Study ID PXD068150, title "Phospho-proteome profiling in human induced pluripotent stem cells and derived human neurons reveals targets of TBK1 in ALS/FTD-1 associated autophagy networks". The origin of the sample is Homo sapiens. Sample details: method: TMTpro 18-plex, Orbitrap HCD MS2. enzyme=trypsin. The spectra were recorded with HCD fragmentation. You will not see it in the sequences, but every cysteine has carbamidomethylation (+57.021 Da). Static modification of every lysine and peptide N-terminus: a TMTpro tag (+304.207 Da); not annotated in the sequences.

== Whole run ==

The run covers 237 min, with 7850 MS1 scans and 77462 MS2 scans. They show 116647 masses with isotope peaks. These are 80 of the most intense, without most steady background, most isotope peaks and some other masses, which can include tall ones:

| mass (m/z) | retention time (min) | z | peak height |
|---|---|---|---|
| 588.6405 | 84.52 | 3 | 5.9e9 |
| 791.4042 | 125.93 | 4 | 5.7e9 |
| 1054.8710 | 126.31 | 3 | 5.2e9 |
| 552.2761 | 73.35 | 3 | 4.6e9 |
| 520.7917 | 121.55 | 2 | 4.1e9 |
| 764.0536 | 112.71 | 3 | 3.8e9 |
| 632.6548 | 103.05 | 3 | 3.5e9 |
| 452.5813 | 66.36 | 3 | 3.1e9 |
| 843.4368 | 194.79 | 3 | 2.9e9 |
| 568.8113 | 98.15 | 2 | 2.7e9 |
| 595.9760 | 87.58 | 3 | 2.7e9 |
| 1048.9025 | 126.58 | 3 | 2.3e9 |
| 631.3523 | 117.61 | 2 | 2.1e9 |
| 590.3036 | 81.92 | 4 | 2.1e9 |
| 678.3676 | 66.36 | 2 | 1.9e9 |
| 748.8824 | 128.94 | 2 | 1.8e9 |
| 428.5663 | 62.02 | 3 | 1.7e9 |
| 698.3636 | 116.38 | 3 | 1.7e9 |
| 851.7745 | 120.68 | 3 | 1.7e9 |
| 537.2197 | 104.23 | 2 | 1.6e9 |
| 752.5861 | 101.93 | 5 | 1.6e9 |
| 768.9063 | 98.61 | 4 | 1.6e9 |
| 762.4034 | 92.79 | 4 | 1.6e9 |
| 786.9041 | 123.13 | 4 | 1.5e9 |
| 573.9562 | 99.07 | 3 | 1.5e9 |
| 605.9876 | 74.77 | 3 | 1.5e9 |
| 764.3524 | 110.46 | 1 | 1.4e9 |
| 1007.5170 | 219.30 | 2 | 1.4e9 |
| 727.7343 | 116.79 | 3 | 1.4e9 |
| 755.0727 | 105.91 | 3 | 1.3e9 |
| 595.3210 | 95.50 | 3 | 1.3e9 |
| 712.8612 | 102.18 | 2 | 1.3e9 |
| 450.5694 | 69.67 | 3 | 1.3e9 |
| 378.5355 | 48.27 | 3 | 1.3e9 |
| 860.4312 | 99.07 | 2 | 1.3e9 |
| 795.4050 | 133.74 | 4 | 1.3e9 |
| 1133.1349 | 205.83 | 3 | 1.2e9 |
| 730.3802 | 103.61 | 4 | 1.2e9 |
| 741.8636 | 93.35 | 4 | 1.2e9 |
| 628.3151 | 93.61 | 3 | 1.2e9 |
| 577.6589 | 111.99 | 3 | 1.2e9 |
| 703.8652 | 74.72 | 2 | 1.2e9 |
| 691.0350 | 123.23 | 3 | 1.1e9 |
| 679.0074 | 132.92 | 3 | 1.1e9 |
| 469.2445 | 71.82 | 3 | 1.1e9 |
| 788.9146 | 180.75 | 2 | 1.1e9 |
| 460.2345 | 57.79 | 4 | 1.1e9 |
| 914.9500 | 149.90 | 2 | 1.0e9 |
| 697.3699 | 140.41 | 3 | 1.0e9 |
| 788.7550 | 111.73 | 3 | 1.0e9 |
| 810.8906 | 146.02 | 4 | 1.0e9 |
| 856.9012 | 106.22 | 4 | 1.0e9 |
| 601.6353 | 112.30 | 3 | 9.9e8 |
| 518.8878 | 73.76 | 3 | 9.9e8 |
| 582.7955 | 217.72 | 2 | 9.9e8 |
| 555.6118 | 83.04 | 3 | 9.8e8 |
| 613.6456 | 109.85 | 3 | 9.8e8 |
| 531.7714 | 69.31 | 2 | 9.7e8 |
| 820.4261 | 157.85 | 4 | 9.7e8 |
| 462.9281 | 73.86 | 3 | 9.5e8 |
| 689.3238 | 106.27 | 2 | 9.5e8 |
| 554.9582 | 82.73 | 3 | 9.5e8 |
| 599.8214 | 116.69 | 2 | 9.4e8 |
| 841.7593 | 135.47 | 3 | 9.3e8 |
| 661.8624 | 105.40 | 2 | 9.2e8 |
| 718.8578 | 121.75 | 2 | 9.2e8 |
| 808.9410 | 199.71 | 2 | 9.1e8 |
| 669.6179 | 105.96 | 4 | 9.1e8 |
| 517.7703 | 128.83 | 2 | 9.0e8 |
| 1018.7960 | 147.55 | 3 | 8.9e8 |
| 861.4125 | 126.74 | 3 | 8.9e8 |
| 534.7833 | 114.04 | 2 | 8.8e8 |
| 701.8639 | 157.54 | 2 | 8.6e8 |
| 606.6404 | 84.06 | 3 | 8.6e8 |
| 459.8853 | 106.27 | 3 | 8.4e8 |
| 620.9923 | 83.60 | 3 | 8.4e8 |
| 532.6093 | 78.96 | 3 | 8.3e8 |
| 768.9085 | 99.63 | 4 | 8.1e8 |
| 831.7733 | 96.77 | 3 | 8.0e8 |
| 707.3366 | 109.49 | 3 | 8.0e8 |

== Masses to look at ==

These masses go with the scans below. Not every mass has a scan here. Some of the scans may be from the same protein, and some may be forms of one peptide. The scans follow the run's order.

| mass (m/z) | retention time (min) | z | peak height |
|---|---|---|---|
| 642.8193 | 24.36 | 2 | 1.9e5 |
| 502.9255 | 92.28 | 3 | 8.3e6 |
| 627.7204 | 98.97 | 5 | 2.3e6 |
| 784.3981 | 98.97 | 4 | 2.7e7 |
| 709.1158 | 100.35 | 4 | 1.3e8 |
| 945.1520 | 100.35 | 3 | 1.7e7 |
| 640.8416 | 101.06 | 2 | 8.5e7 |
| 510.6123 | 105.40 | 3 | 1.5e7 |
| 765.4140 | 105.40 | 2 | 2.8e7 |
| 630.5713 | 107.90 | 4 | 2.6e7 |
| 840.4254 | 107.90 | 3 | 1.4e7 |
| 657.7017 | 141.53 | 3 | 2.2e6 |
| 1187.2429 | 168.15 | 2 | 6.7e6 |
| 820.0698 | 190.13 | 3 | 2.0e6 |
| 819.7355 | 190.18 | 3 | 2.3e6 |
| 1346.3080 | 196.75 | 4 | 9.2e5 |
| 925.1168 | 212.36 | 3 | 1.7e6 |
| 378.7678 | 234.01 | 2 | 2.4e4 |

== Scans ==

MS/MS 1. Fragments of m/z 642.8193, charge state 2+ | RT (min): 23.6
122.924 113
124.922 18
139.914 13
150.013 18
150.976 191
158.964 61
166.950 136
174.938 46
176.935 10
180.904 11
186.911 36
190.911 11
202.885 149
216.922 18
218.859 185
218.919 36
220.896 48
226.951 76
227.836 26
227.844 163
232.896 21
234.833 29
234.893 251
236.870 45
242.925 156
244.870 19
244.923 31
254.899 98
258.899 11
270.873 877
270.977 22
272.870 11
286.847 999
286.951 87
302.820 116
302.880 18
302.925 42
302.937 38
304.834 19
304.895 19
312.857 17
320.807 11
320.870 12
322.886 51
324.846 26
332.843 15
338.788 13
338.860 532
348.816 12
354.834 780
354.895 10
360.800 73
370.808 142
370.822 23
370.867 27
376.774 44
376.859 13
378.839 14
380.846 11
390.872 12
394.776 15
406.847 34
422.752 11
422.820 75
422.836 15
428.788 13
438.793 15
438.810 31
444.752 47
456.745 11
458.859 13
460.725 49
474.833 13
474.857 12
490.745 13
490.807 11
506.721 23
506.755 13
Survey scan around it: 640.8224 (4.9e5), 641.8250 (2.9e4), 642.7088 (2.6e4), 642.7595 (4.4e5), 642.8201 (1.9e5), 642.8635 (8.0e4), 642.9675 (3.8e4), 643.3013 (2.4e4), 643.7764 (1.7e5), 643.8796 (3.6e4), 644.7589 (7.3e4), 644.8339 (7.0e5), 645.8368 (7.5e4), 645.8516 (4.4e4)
What it could be: no confident match

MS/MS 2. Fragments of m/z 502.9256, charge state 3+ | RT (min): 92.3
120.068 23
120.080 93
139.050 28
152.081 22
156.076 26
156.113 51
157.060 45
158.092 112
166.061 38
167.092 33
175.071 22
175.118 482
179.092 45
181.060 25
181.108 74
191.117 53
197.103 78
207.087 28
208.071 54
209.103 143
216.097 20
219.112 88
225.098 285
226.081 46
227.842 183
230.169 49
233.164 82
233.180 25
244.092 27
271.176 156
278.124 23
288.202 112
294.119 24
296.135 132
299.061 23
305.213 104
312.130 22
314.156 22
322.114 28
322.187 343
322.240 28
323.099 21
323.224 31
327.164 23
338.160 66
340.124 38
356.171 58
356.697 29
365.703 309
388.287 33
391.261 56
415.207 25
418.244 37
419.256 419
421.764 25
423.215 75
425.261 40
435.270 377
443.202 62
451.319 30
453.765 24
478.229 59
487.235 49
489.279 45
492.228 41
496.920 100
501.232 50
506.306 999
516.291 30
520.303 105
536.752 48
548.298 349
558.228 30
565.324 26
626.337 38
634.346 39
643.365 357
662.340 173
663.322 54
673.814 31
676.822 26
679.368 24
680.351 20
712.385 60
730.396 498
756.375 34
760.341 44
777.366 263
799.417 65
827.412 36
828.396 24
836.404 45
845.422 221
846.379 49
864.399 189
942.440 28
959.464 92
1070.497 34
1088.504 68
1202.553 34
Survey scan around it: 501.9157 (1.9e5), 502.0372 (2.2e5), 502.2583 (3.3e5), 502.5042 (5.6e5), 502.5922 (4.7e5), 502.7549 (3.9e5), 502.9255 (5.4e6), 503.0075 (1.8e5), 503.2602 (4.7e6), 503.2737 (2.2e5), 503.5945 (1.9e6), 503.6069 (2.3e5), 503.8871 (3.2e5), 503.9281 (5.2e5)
What it could be:
#1 NENN(+0.98)SHAFIR, probability 99%
Explained peaks: 120.080 imm. F, 158.092 y1-NH3, 175.118 y1, 181.108 HA-CO internal, 191.117 AF-CO internal, 197.103 SH-CO internal, 207.087 SH-H2O internal, 209.103 HA internal, 216.097 EN-CO internal, 219.112 AF internal, 225.098 SH internal, 226.081 EN-H2O internal, 244.092 EN internal, 271.176 y2-NH3, 278.124 SHA-H2O internal, 288.202 y2, 296.135 SHA internal, 305.213 intact tag, 322.114 N(+0.98)SH-H2O internal, 322.187 y5++, 340.124 N(+0.98)SH internal, 356.171 HAF internal, 356.697 y6-H2O++, 365.703 y6++, 391.261 a1, 418.244 y3-NH3, 419.256 b1, 423.215 y7++, 435.270 y3, 443.202 SHAF internal, 489.279 y4-NH3, 492.228 b6-H2O++, 496.920 precursor-H2O+++, 501.232 b6++, 506.306 y4, 520.303 a2, 536.752 b7++, 548.298 b2, 626.337 y5-NH3, 634.346 a3, 643.365 y5, 662.340 b3, 712.385 y6-H2O, 730.396 y6, 760.341 b4-NH3, 777.366 b4, 827.412 y7-H2O, 828.396 y7-NH3, 836.404 a5, 845.422 y7, 864.399 b5, 942.440 y8-NH3, 959.464 y8, 1070.497 y9-H2O, 1088.504 y9

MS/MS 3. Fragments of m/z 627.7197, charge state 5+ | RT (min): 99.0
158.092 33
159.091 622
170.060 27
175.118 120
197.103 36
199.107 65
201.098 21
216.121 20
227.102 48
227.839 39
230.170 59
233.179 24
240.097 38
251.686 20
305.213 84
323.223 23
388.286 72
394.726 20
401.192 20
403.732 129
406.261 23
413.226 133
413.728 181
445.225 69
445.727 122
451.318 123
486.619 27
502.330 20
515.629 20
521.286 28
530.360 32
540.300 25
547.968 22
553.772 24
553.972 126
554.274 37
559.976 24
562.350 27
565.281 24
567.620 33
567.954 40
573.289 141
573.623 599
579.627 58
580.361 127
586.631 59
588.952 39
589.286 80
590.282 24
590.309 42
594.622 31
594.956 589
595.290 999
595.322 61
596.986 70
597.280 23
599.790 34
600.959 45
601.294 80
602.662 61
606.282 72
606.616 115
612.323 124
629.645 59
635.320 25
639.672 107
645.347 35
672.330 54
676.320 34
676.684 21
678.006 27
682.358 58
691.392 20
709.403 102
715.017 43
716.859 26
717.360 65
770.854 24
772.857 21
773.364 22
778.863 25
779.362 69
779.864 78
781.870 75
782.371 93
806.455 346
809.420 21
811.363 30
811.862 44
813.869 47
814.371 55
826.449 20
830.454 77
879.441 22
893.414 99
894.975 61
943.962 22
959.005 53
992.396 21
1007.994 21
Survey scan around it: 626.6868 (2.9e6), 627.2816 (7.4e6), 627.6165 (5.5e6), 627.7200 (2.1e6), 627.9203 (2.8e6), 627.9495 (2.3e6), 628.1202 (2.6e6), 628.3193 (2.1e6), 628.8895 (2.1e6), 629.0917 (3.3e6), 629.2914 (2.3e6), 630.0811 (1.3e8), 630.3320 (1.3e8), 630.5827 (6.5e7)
What it could be:
#1 KRGHTASES(+79.97)DEQQWPEEK, probability 35%
#2 KRGHTAS(+79.97)ESDEQQWPEEK, probability 35%
#3 KRGHT(+79.97)ASESDEQQWPEEK, probability 15%
The doubt is over which residue is modified.
Explained peaks for the first candidate: 159.091 imm. W, 305.213 intact tag, 394.726 y4-H2O++, 403.732 y4++, 451.318 y1, 562.350 y2-H2O, 580.361 y2, 586.631 b10+++, 629.645 b11+++, 672.330 b12+++, 691.392 y3-H2O, 709.403 y3, 715.017 b13+++, 806.455 y4, 830.454 b10-H3PO4++, 879.441 b10++, 894.975 b11-H3PO4++, 943.962 b11++, 959.005 b12-H3PO4++, 1007.994 b12++

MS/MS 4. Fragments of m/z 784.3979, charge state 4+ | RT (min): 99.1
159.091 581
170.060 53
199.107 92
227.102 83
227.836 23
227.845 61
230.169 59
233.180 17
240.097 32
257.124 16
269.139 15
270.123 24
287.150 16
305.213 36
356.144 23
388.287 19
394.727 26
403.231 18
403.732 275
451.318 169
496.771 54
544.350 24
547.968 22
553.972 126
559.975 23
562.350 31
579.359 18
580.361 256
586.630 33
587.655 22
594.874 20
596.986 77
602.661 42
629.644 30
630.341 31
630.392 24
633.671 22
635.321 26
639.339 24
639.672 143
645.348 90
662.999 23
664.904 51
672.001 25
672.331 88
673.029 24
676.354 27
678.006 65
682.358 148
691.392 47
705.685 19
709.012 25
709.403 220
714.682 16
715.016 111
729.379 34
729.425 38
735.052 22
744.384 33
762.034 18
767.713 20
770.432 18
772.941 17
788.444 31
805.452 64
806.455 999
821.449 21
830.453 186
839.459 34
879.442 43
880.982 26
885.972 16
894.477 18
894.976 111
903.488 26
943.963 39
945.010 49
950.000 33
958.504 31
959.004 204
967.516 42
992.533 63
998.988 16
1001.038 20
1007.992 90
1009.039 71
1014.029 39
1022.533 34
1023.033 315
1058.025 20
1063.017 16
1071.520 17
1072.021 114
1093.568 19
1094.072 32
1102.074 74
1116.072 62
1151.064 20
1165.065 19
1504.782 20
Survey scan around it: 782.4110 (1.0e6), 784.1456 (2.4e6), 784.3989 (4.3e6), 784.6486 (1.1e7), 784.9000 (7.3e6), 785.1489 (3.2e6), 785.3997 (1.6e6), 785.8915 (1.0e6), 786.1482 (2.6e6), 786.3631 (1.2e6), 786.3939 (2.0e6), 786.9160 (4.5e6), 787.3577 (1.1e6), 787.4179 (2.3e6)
What it could be:
#1 KRGHTAS(+79.97)ESDEQQWPEEK, probability 98%
Explained peaks: 159.091 imm. W, 199.107 PE-CO internal, 227.102 PE internal, 257.124 QQ internal, 305.213 intact tag, 356.144 PEE internal, 394.727 y4-H2O++, 403.732 y4++, 451.318 y1, 496.771 y5++, 544.350 b4++, 562.350 y2-H2O, 580.361 y2, 586.630 b10+++, 594.874 b5++, 629.644 b11+++, 630.392 b6++, 664.904 b7-H3PO4++, 672.331 b12+++, 691.392 y3-H2O, 709.403 y3, 715.016 b13+++, 729.425 b8-H3PO4++, 772.941 b9-H3PO4++, 788.444 y4-H2O, 806.455 y4, 830.453 b10-H3PO4++, 879.442 b10++, 894.976 b11-H3PO4++, 943.963 b11++, 959.004 b12-H3PO4++, 992.533 y5, 998.988 b12-H2O++, 1007.992 b12++, 1023.033 b13-H3PO4++, 1063.017 b13-H2O++, 1072.021 b13++, 1116.072 b14-H3PO4++, 1165.065 b14++

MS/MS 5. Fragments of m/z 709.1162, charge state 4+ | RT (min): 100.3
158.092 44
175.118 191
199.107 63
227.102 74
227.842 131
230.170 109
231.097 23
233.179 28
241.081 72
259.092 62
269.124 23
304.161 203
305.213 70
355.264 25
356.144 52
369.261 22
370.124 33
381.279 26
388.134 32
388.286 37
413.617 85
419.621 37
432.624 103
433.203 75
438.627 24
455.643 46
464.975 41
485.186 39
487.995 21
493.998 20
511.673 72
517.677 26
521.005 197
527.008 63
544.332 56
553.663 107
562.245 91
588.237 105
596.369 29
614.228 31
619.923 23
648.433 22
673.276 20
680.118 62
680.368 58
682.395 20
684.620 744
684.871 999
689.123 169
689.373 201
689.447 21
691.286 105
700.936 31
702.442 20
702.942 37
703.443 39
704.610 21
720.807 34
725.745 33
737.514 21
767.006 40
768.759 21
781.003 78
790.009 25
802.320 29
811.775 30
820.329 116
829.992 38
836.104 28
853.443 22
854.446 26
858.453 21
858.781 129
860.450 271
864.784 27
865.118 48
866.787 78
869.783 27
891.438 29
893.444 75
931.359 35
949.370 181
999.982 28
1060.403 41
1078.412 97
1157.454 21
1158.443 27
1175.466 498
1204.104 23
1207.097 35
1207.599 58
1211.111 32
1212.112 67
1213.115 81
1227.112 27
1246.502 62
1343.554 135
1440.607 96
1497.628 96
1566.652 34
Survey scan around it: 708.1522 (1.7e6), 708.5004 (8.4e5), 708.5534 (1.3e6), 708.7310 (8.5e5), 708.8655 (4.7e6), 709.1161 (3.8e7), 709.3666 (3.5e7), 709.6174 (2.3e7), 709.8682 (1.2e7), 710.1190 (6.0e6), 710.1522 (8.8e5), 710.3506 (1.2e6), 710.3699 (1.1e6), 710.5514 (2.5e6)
What it could be:
#1 KKS(+79.97)GPPAPEEEEEEER, probability 99%
Explained peaks: 158.092 y1-NH3, 175.118 y1, 199.107 PE-CO internal, 227.102 PE internal, 231.097 EE-CO internal, 241.081 EE-H2O internal, 259.092 EE internal, 304.161 y2, 305.213 intact tag, 356.144 PEE internal, 369.261 b1++, 370.124 EEE-H2O internal, 388.134 EEE internal, 433.203 y3, 485.186 PEEE internal, 553.663 b7+++, 562.245 y4, 588.237 y9++, 614.228 PEEEE internal, 619.923 b3-H3PO4++, 648.433 b4-H3PO4++, 673.276 y5-H2O, 684.620 precursor-H3PO4++++, 684.871 precursor-H3PO4++++ M+1, 691.286 y5, 704.610 precursor-H2O++++, 720.807 y12++, 737.514 b1, 781.003 b7-H3PO4++, 802.320 y6-H2O, 820.329 y6, 829.992 b7++, 931.359 y7-H2O, 949.370 y7, 999.982 y15-H3PO4++, 1060.403 y8-H2O, 1078.412 y8, 1157.454 y9-H2O, 1158.443 y9-NH3, 1175.466 y9, 1246.502 y10, 1343.554 y11, 1440.607 y12, 1497.628 y13, 1566.652 y14-H3PO4

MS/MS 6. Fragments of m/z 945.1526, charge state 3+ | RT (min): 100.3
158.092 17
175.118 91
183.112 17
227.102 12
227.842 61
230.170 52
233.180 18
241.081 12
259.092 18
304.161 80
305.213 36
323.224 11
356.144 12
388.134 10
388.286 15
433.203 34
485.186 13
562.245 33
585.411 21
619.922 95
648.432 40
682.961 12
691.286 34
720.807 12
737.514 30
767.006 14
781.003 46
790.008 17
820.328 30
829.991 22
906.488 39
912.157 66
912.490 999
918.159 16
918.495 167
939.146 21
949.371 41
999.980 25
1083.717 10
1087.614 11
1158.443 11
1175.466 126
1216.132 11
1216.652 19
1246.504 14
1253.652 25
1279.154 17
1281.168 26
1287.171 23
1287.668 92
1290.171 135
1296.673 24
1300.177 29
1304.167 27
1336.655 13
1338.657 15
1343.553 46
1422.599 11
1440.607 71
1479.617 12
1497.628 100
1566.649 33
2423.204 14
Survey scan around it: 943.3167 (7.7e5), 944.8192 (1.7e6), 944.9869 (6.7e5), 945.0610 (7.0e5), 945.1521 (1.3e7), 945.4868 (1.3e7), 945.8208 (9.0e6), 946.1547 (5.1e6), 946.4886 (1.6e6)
Same neutral mass as scan 5, in a different charge state and at about the same time. Recurring here: scan 5's y6, y7, y9, y10, y11, y12, y12++ and y13.
What it could be:
#1 KKS(+79.97)GPPAPEEEEEEER, probability 99%
Explained peaks: 158.092 y1-NH3, 175.118 y1, 227.102 PE internal, 241.081 EE-H2O internal, 259.092 EE internal, 304.161 y2, 305.213 intact tag, 356.144 PEE internal, 388.134 EEE internal, 433.203 y3, 485.186 PEEE internal, 562.245 y4, 585.411 b2++, 619.922 b3-H3PO4++, 648.432 b4-H3PO4++, 691.286 y5, 720.807 y12++, 737.514 b1, 781.003 b7-H3PO4++, 820.328 y6, 829.991 b7++, 912.490 precursor-H3PO4+++, 939.146 precursor-H2O+++, 949.371 y7, 999.980 y15-H3PO4++, 1087.614 b12-H3PO4++, 1158.443 y9-NH3, 1175.466 y9, 1216.652 b14-H3PO4++, 1246.504 y10, 1281.168 b15-H3PO4++, 1343.553 y11, 1422.599 y12-H2O, 1440.607 y12, 1479.617 y13-H2O, 1497.628 y13, 1566.649 y14-H3PO4

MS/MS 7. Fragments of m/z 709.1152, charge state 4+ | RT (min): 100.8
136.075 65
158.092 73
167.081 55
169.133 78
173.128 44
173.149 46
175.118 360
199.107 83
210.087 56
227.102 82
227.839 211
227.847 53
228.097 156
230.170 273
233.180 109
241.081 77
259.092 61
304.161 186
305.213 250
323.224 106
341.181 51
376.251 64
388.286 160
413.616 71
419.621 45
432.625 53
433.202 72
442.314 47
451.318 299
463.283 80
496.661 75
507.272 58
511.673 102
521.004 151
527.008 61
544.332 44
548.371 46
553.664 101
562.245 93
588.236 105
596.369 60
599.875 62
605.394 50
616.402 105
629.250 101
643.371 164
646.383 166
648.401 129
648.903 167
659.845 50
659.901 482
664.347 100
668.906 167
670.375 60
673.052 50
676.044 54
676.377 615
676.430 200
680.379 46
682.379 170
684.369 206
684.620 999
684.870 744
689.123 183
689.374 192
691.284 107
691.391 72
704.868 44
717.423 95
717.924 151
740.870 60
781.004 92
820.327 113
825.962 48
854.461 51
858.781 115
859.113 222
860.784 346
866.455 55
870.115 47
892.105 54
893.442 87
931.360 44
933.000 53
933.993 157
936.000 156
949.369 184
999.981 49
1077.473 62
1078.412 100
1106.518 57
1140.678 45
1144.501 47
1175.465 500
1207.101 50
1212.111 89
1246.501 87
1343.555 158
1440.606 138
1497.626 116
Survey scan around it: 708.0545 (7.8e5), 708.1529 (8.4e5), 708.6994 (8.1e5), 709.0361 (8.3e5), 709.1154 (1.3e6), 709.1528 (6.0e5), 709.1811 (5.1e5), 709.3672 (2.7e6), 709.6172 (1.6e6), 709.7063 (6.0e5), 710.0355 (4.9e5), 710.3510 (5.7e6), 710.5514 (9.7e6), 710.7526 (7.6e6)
The same precursor as scan 5. Recurring here: scan 5's y7, y8, y9, y9++, y10, y11, y12 and y13.
What it could be:
#1 KKS(+79.97)GPPAPEEEEEEER, probability 99%
Explained peaks: 158.092 y1-NH3, 175.118 y1, 304.161 y2, 305.213 intact tag, 433.202 y3, 553.664 b7+++, 562.245 y4, 588.236 y9++, 659.901 b3-H2O++, 668.906 b3++, 684.620 precursor-H3PO4++++, 684.870 precursor-H3PO4++++ M+1, 691.284 y5, 781.004 b7-H3PO4++, 820.327 y6, 931.360 y7-H2O, 949.369 y7, 999.981 y15-H3PO4++, 1078.412 y8, 1175.465 y9, 1246.501 y10, 1343.555 y11, 1440.606 y12, 1497.626 y13

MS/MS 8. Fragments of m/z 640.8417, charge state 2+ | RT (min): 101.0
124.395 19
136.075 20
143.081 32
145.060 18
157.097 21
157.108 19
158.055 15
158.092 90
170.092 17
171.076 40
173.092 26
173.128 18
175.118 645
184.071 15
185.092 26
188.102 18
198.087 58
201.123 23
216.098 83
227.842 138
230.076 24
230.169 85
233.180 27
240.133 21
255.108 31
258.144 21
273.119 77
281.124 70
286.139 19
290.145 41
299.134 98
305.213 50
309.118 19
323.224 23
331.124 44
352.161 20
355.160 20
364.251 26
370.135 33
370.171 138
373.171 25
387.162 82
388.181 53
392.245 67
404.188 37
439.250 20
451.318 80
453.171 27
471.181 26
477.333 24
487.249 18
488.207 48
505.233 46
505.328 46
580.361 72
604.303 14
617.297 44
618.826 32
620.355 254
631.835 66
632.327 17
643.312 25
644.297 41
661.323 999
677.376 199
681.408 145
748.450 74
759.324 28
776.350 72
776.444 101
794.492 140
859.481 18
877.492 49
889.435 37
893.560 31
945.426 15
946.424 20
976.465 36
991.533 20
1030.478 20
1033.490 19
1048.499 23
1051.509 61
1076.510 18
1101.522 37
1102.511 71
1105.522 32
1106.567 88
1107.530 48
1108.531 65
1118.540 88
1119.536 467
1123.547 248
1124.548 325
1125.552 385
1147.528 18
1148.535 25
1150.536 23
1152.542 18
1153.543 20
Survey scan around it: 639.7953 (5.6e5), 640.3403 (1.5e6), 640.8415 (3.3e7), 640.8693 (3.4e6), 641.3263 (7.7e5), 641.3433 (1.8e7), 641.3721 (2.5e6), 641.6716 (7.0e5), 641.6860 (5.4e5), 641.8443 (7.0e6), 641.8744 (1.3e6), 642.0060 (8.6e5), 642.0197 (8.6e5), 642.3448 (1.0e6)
What it could be:
#1 SLDGVTNDR, probability 99%
Explained peaks: 157.097 GV internal, 157.108 y1-H2O, 158.092 y1-NH3, 173.128 VT-CO internal, 175.118 y1, 188.102 TN-CO internal, 198.087 TN-H2O internal, 201.123 VT internal, 216.098 TN internal, 230.076 ND internal, 240.133 GVT-H2O internal, 258.144 GVT internal, 273.119 y2-NH3, 286.139 LDG internal, 290.145 y2, 305.213 intact tag, 331.124 TND internal, 364.251 a1, 373.171 DGVT internal, 387.162 y3-NH3, 392.245 b1, 404.188 y3, 477.333 a2, 488.207 y4-NH3, 505.233 y4, 505.328 b2, 604.303 y5, 620.355 b3, 631.835 precursor-H2O++, 632.327 precursor-NH3++, 643.312 y6-H2O, 644.297 y6-NH3, 661.323 y6, 677.376 b4, 748.450 a5, 759.324 y7-NH3, 776.350 y7, 776.444 b5, 859.481 b6-H2O, 877.492 b6, 889.435 y8, 991.533 b7, 1106.567 b8

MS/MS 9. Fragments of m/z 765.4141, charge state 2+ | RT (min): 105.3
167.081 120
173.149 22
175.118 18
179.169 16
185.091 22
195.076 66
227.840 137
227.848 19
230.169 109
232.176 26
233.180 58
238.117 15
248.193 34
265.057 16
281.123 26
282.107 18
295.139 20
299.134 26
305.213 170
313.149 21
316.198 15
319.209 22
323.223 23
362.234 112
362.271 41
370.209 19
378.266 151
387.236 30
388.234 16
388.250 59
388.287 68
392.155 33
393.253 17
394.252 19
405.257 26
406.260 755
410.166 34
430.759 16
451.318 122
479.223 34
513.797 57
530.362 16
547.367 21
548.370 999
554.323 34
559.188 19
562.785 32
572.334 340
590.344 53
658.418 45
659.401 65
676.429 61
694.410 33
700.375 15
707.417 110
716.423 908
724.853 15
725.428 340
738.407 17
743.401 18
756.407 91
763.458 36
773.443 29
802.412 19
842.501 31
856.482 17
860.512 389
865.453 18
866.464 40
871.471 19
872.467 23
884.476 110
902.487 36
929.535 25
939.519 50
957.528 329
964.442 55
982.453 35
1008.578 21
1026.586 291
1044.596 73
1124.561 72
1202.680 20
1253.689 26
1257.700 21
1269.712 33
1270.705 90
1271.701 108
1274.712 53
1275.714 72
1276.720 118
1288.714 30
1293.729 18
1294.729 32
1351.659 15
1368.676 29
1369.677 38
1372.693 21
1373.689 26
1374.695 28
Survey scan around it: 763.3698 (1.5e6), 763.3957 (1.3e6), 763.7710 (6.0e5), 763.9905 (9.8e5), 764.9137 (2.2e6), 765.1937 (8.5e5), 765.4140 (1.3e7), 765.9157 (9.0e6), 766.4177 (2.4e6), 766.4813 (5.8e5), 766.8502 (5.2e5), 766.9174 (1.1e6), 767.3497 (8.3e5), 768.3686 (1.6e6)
What it could be:
#1 TPS(+79.97)PSQPK, probability 99%
Explained peaks: 167.081 PS-H2O internal, 185.091 PS internal, 265.057 PS(+79.97) internal, 295.139 PSQ-H2O internal, 305.213 intact tag, 313.149 PSQ internal, 378.266 a1, 406.260 b1, 430.759 y5++, 451.318 y1, 513.797 y7-H3PO4++, 530.362 y2-H2O, 548.370 y2, 562.785 y7++, 572.334 b3-H3PO4, 658.418 y3-H2O, 659.401 y3-NH3, 676.429 y3, 716.423 precursor-H3PO4++, 756.407 precursor-H2O++, 763.458 y4, 842.501 y5-H2O, 860.512 y5, 884.476 b6-H3PO4, 929.535 y6-H3PO4, 964.442 b6-H2O, 982.453 b6, 1026.586 y7-H3PO4, 1124.561 y7

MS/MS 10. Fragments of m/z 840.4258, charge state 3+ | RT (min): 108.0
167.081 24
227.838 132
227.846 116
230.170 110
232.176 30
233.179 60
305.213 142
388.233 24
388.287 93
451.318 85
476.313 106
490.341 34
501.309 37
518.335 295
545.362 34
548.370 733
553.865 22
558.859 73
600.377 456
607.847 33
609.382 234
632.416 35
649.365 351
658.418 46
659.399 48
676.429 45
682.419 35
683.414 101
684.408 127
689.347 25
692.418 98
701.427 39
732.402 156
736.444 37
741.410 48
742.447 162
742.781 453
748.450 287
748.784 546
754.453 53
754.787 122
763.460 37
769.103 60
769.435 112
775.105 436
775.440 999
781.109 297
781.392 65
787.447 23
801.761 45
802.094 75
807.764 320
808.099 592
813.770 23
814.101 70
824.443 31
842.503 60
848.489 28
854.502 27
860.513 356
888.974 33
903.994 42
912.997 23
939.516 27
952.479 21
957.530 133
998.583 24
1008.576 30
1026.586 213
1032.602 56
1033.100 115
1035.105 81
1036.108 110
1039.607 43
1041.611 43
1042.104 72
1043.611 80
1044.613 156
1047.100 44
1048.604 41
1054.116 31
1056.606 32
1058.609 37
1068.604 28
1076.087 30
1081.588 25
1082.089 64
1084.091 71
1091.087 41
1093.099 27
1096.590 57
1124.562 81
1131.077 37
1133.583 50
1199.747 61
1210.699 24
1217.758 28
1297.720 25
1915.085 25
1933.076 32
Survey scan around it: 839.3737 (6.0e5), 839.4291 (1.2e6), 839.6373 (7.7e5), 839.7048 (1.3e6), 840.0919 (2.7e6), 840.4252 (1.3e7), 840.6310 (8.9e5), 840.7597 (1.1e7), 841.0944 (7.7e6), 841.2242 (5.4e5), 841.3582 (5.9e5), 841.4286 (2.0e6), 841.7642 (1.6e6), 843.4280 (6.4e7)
Against scan 9, this peptide measures about 989.44 Da heavier. Shared peaks include scan 9's y1, y2, y3, y4, y5 and y7.
What it could be:
#1 GRPS(+79.97)KT(+79.97)PS(+79.97)PSQPK, probability 98%
Explained peaks: 305.213 intact tag, 451.318 y1, 490.341 a2, 501.309 b2-NH3, 518.335 b2, 548.370 y2, 558.859 b5-H3PO4++, 607.847 b5++, 649.365 b6-H3PO4++, 658.418 y3-H2O, 659.399 y3-NH3, 676.429 y3, 684.408 b4-H3PO4, 689.347 b6-H2O++, 763.460 y4, 781.392 b8-H3PO4++, 807.764 precursor-H3PO4+++, 808.099 precursor-H3PO4+++ M+1, 842.503 y5-H2O, 860.513 y5, 952.479 y11-H3PO4++, 1026.586 y7-H3PO4, 1124.562 y7, 1297.720 b6-H3PO4

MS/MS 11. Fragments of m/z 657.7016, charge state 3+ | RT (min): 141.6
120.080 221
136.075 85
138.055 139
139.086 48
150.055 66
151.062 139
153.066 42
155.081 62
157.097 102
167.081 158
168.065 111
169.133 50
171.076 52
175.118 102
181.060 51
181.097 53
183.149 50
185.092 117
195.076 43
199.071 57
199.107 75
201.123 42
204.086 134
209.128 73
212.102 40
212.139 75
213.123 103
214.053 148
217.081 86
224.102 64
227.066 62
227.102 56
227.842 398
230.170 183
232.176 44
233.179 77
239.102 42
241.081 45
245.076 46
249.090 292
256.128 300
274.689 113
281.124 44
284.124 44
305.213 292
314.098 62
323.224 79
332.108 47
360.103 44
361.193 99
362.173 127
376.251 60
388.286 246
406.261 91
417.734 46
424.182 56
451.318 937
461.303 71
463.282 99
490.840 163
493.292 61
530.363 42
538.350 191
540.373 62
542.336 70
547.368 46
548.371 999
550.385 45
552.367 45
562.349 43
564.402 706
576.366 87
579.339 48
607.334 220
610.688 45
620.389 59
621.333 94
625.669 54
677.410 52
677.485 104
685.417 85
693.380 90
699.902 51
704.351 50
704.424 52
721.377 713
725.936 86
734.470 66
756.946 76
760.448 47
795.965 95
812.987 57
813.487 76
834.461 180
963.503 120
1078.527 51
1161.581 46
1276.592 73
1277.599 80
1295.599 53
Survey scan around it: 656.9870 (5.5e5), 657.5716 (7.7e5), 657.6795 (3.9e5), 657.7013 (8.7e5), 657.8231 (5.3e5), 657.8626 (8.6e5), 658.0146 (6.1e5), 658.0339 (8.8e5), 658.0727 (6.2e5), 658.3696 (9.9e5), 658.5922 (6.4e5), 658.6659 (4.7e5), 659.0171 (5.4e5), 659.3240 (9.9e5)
What it could be:
#1 TSNNIEDDTILK, probability 99%
Explained peaks: 305.213 intact tag, 314.098 DDT-H2O internal, 332.108 DDT internal, 360.103 EDD internal, 406.261 b1, 451.318 y1, 493.292 b2, 564.402 y2, 579.339 a3, 607.334 b3, 677.485 y3, 693.380 a4, 704.351 b4-NH3, 721.377 b4, 834.461 b5, 963.503 b6, 1078.527 b7, 1276.592 b9-H2O, 1277.599 b9-H2O M+1

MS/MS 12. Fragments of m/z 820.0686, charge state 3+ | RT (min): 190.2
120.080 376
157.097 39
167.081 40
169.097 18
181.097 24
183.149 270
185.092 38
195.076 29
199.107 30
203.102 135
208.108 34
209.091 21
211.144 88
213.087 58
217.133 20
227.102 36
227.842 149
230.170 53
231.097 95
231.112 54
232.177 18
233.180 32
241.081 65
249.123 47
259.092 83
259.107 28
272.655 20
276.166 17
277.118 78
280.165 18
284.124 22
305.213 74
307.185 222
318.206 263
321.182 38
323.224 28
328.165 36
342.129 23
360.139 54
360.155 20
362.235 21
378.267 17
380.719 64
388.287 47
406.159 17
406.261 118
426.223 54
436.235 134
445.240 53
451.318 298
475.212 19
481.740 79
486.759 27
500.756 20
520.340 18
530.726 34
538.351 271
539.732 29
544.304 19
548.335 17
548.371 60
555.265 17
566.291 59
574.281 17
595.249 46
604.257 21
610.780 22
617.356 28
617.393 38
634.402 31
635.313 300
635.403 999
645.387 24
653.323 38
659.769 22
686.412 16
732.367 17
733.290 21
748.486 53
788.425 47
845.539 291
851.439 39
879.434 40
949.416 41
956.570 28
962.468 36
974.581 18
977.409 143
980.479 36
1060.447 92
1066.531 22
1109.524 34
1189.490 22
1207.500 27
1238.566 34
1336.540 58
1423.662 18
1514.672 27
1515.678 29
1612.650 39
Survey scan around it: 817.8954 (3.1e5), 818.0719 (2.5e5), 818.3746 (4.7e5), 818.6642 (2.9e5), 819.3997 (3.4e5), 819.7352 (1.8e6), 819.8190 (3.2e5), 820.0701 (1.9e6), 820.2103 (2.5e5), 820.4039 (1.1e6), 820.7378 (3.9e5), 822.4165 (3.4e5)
What it could be:
#1 TCS(+79.97)PFTEEFEPLPSK as its M+1 isotope, probability 99%
Explained peaks: 120.080 imm. F, 157.097 PS-CO internal, 167.081 PS-H2O internal, 183.149 PL-CO internal, 185.092 PS internal, 199.107 EP-CO internal, 203.102 TE-CO internal, 209.091 EP-H2O internal, 211.144 PL internal, 213.087 TE-H2O internal, 227.102 EP internal, 231.097 TE internal, 231.112 FT-H2O internal, 241.081 EE-H2O internal, 249.123 FT internal, 259.092 EE internal, 259.107 EF-H2O internal, 277.118 EF internal, 305.213 intact tag, 318.206 y3++, 342.129 TEE-H2O internal, 360.139 TEE internal, 378.267 a1, 406.159 EEF internal, 406.261 b1, 451.318 y1, 520.340 y2-H2O, 538.351 y2, 566.291 b2, 604.257 PFTEE internal, 617.393 y3-H2O, 635.313 b3-H3PO4, 635.403 y3, 732.367 b4-H3PO4, 733.290 b3, 748.486 y4, 845.539 y5, 879.434 b5-H3PO4, 949.416 a5, 956.570 y6-H2O, 974.581 y6, 977.409 b5, 980.479 b6-H3PO4, 1060.447 b6-H2O, 1109.524 b7-H3PO4, 1189.490 b7-H2O, 1207.500 b7, 1238.566 b8-H3PO4, 1336.540 b8, 1514.672 b10-H3PO4, 1515.678 b10-H3PO4 M+1, 1612.650 b10

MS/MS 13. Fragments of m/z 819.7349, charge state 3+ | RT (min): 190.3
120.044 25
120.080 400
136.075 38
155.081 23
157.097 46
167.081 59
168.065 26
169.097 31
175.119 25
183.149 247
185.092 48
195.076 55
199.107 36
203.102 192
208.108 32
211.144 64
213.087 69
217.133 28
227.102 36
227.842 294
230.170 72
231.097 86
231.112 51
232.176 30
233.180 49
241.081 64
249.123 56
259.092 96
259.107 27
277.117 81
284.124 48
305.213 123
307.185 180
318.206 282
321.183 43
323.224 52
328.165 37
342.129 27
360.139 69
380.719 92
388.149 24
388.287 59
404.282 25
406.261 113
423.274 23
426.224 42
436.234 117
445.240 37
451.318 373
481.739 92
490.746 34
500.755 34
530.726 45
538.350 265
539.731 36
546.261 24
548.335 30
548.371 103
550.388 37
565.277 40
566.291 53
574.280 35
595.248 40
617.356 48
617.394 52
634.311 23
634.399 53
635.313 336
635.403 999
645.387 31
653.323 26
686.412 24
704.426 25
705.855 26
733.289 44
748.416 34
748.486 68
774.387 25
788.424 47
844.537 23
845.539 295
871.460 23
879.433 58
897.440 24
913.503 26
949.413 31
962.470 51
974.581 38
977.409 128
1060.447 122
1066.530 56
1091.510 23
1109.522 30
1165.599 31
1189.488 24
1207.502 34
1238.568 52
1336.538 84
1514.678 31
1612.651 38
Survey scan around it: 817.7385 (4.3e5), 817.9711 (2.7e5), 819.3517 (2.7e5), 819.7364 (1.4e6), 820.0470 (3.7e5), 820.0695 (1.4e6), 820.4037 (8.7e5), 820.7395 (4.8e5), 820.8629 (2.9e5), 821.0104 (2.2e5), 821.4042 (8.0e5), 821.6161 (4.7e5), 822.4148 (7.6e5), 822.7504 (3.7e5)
What it could be:
#1 TCS(+79.97)PFTEEFEPLPSK, probability 99%
Explained peaks: 120.080 imm. F, 157.097 PS-CO internal, 167.081 PS-H2O internal, 183.149 PL-CO internal, 185.092 PS internal, 199.107 EP-CO internal, 203.102 TE-CO internal, 211.144 PL internal, 213.087 TE-H2O internal, 227.102 EP internal, 231.097 TE internal, 231.112 FT-H2O internal, 241.081 EE-H2O internal, 249.123 FT internal, 259.092 EE internal, 259.107 EF-H2O internal, 277.117 EF internal, 305.213 intact tag, 318.206 y3++, 342.129 TEE-H2O internal, 360.139 TEE internal, 406.261 b1, 423.274 y5++, 451.318 y1, 538.350 y2, 566.291 b2, 617.394 y3-H2O, 635.313 b3-H3PO4, 635.403 y3, 733.289 b3, 748.486 y4, 845.539 y5, 879.433 b5-H3PO4, 949.413 a5, 974.581 y6, 977.409 b5, 1060.447 b6-H2O, 1109.522 b7-H3PO4, 1189.488 b7-H2O, 1207.502 b7, 1238.568 b8-H3PO4, 1336.538 b8, 1514.678 b10-H3PO4, 1612.651 b10

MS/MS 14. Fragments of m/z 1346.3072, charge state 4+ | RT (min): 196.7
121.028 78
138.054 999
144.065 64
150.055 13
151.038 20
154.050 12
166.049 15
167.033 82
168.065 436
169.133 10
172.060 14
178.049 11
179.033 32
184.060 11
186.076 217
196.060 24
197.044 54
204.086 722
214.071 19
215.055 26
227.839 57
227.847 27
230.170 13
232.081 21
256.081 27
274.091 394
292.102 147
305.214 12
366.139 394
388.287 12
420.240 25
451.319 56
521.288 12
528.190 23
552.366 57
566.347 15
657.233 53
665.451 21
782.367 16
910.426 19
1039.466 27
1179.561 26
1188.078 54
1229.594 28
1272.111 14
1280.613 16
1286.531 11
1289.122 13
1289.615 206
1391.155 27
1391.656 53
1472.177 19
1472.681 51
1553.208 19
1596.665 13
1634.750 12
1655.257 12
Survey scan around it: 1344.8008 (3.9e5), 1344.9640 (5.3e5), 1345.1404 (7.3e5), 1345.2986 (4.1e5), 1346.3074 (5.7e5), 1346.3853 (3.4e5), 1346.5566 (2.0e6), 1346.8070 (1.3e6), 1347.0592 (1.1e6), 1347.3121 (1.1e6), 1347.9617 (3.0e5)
What it could be:
#1 DTCTQECSYFNITK with an N-glycan of about 3007 Da, composition not settled, probability 90%
Explained peaks: 138.054 HexNAc fragment oxonium, 144.065 HexNAc fragment oxonium, 168.065 HexNAc-2H2O oxonium, 186.076 HexNAc-H2O oxonium, 204.086 HexNAc oxonium, 274.091 NeuAc-H2O oxonium, 292.102 NeuAc oxonium, 305.214 intact tag, 366.139 HexHexNAc oxonium, 420.240 b1, 451.319 y1, 521.288 b2, 528.190 Hex2HexNAc oxonium, 552.366 y2, 657.233 HexHexNAcNeuAc oxonium, 665.451 y3, 782.367 b4, 910.426 b5, 1039.466 b6, 1188.078 Y0++, 1286.531 b8, 1289.615 Y1++, 1391.155 Y2++, 1391.656 Y2++ M+1, 1472.177 Y3++, 1472.681 Y3++ M+1, 1553.208 Y4++, 1596.665 b10

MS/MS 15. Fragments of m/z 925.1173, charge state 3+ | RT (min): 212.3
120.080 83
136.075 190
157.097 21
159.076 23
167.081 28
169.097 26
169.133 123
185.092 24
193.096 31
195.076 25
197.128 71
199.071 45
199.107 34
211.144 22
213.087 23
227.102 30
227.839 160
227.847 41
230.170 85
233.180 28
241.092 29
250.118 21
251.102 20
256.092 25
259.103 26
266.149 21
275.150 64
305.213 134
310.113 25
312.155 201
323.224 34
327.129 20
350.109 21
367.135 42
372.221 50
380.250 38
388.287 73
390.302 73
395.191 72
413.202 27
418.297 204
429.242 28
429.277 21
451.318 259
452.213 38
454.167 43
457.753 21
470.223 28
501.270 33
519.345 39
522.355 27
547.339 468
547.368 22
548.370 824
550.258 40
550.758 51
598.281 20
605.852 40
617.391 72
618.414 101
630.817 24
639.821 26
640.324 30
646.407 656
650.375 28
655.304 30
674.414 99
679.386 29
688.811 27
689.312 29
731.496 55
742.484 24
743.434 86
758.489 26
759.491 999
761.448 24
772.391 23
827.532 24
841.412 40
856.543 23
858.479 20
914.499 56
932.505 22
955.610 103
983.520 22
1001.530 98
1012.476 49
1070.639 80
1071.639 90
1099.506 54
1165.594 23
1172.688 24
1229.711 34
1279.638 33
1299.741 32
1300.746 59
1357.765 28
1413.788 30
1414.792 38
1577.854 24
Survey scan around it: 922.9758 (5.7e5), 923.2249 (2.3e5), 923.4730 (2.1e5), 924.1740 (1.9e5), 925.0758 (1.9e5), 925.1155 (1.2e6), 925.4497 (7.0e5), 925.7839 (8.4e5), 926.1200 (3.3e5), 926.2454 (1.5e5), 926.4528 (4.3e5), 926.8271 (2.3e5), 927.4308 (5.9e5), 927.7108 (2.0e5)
What it could be:
#1 IEVLPVDTGAGGYS(+79.97)GNSGS(+79.97)PK, probability 70%
#2 IEVLPVDTGAGGYSGNS(+79.97)GS(+79.97)PK, probability 25%
The doubt is over which residue is modified.
Explained peaks for the first candidate: 136.075 imm. Y, 159.076 TG internal, 169.133 PV-CO internal, 197.128 PV internal, 211.144 LP internal, 241.092 GNS-H2O internal, 259.103 GNS internal, 305.213 intact tag, 312.155 PVD internal, 390.302 a1, 413.202 PVDT internal, 418.297 b1, 451.318 y1, 470.223 PVDTG internal, 519.345 a2, 547.339 b2, 548.370 y2, 550.258 y8-H3PO4++, 550.758 y8-H3PO4++ M+1, 617.391 y3-H3PO4, 618.414 a3, 646.407 b3, 674.414 y4-H3PO4, 688.811 y11-H3PO4++, 689.312 y11-H3PO4++ M+1, 731.496 a4, 759.491 b4, 761.448 y5-H3PO4, 772.391 y4, 841.412 y5-H2O, 856.543 b5, 932.505 y7-H3PO4, 955.610 b6, 1012.476 y7-H2O, 1070.639 b7, 1071.639 b7 M+1, 1099.506 y8-H3PO4, 1299.741 b10, 1413.788 b12, 1414.792 b12 M+1

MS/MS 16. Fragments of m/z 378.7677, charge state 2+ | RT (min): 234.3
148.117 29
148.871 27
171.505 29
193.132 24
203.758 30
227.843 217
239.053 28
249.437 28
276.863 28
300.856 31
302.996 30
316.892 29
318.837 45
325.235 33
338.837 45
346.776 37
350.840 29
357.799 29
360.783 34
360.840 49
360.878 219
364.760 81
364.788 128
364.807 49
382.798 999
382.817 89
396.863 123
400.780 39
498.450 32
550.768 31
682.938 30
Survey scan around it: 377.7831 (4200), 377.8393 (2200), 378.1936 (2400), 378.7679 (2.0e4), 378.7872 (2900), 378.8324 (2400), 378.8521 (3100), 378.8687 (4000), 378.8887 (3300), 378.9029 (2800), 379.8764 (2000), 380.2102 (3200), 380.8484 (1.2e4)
What it could be: unknown

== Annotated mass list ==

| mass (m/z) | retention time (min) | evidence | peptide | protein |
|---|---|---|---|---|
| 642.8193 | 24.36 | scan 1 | not assigned | - |
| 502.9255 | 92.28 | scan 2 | NENN(+0.98)SHAFIR | PDS5B |
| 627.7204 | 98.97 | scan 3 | KRGHTASES(+79.97)DEQQWPEEK (site uncertain) | PDS5B |
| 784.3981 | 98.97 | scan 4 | KRGHTAS(+79.97)ESDEQQWPEEK | PDS5B |
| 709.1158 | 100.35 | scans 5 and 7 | KKS(+79.97)GPPAPEEEEEEER | PDS5B |
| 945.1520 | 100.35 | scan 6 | KKS(+79.97)GPPAPEEEEEEER | PDS5B |
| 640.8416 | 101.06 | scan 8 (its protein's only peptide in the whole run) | SLDGVTNDR | DHCR7 (rests on one peptide) |
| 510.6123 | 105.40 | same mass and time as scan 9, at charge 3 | TPS(+79.97)PSQPK | PDS5B |
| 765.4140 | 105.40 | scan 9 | TPS(+79.97)PSQPK | PDS5B |
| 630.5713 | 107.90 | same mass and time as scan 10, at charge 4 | GRPS(+79.97)KT(+79.97)PS(+79.97)PSQPK | PDS5B |
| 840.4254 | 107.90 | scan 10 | GRPS(+79.97)KT(+79.97)PS(+79.97)PSQPK | PDS5B |
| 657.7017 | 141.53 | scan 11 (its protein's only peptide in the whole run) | TSNNIEDDTILK | EDRF1 (rests on one peptide) |
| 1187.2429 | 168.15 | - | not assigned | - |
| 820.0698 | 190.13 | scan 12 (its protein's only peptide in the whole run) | TCS(+79.97)PFTEEFEPLPSK as its M+1 isotope | GRHL3 (rests on one peptide) |
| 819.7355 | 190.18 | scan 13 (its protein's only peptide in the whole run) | TCS(+79.97)PFTEEFEPLPSK | GRHL3 (rests on one peptide) |
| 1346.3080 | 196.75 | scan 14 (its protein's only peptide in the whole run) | DTCTQECSYFNITK with an N-glycan of about 3007 Da, composition not settled | ITGB1 (rests on one peptide) |
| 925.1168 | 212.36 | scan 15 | IEVLPVDTGAGGYS(+79.97)GNSGS(+79.97)PK (site uncertain) | USP6NL |
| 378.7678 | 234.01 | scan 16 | not assigned | - |

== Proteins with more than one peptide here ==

- Scans 2, 3, 4, 5, 6, 7, 9 and 10: 5 peptides of Sister chromatid cohesion protein PDS5 homolog B (PDS5B, Q9NTI5). These scans cover residues 1032-1041, 1251-1268, 1317-1332 and 1376-1388 of its 1447 residues.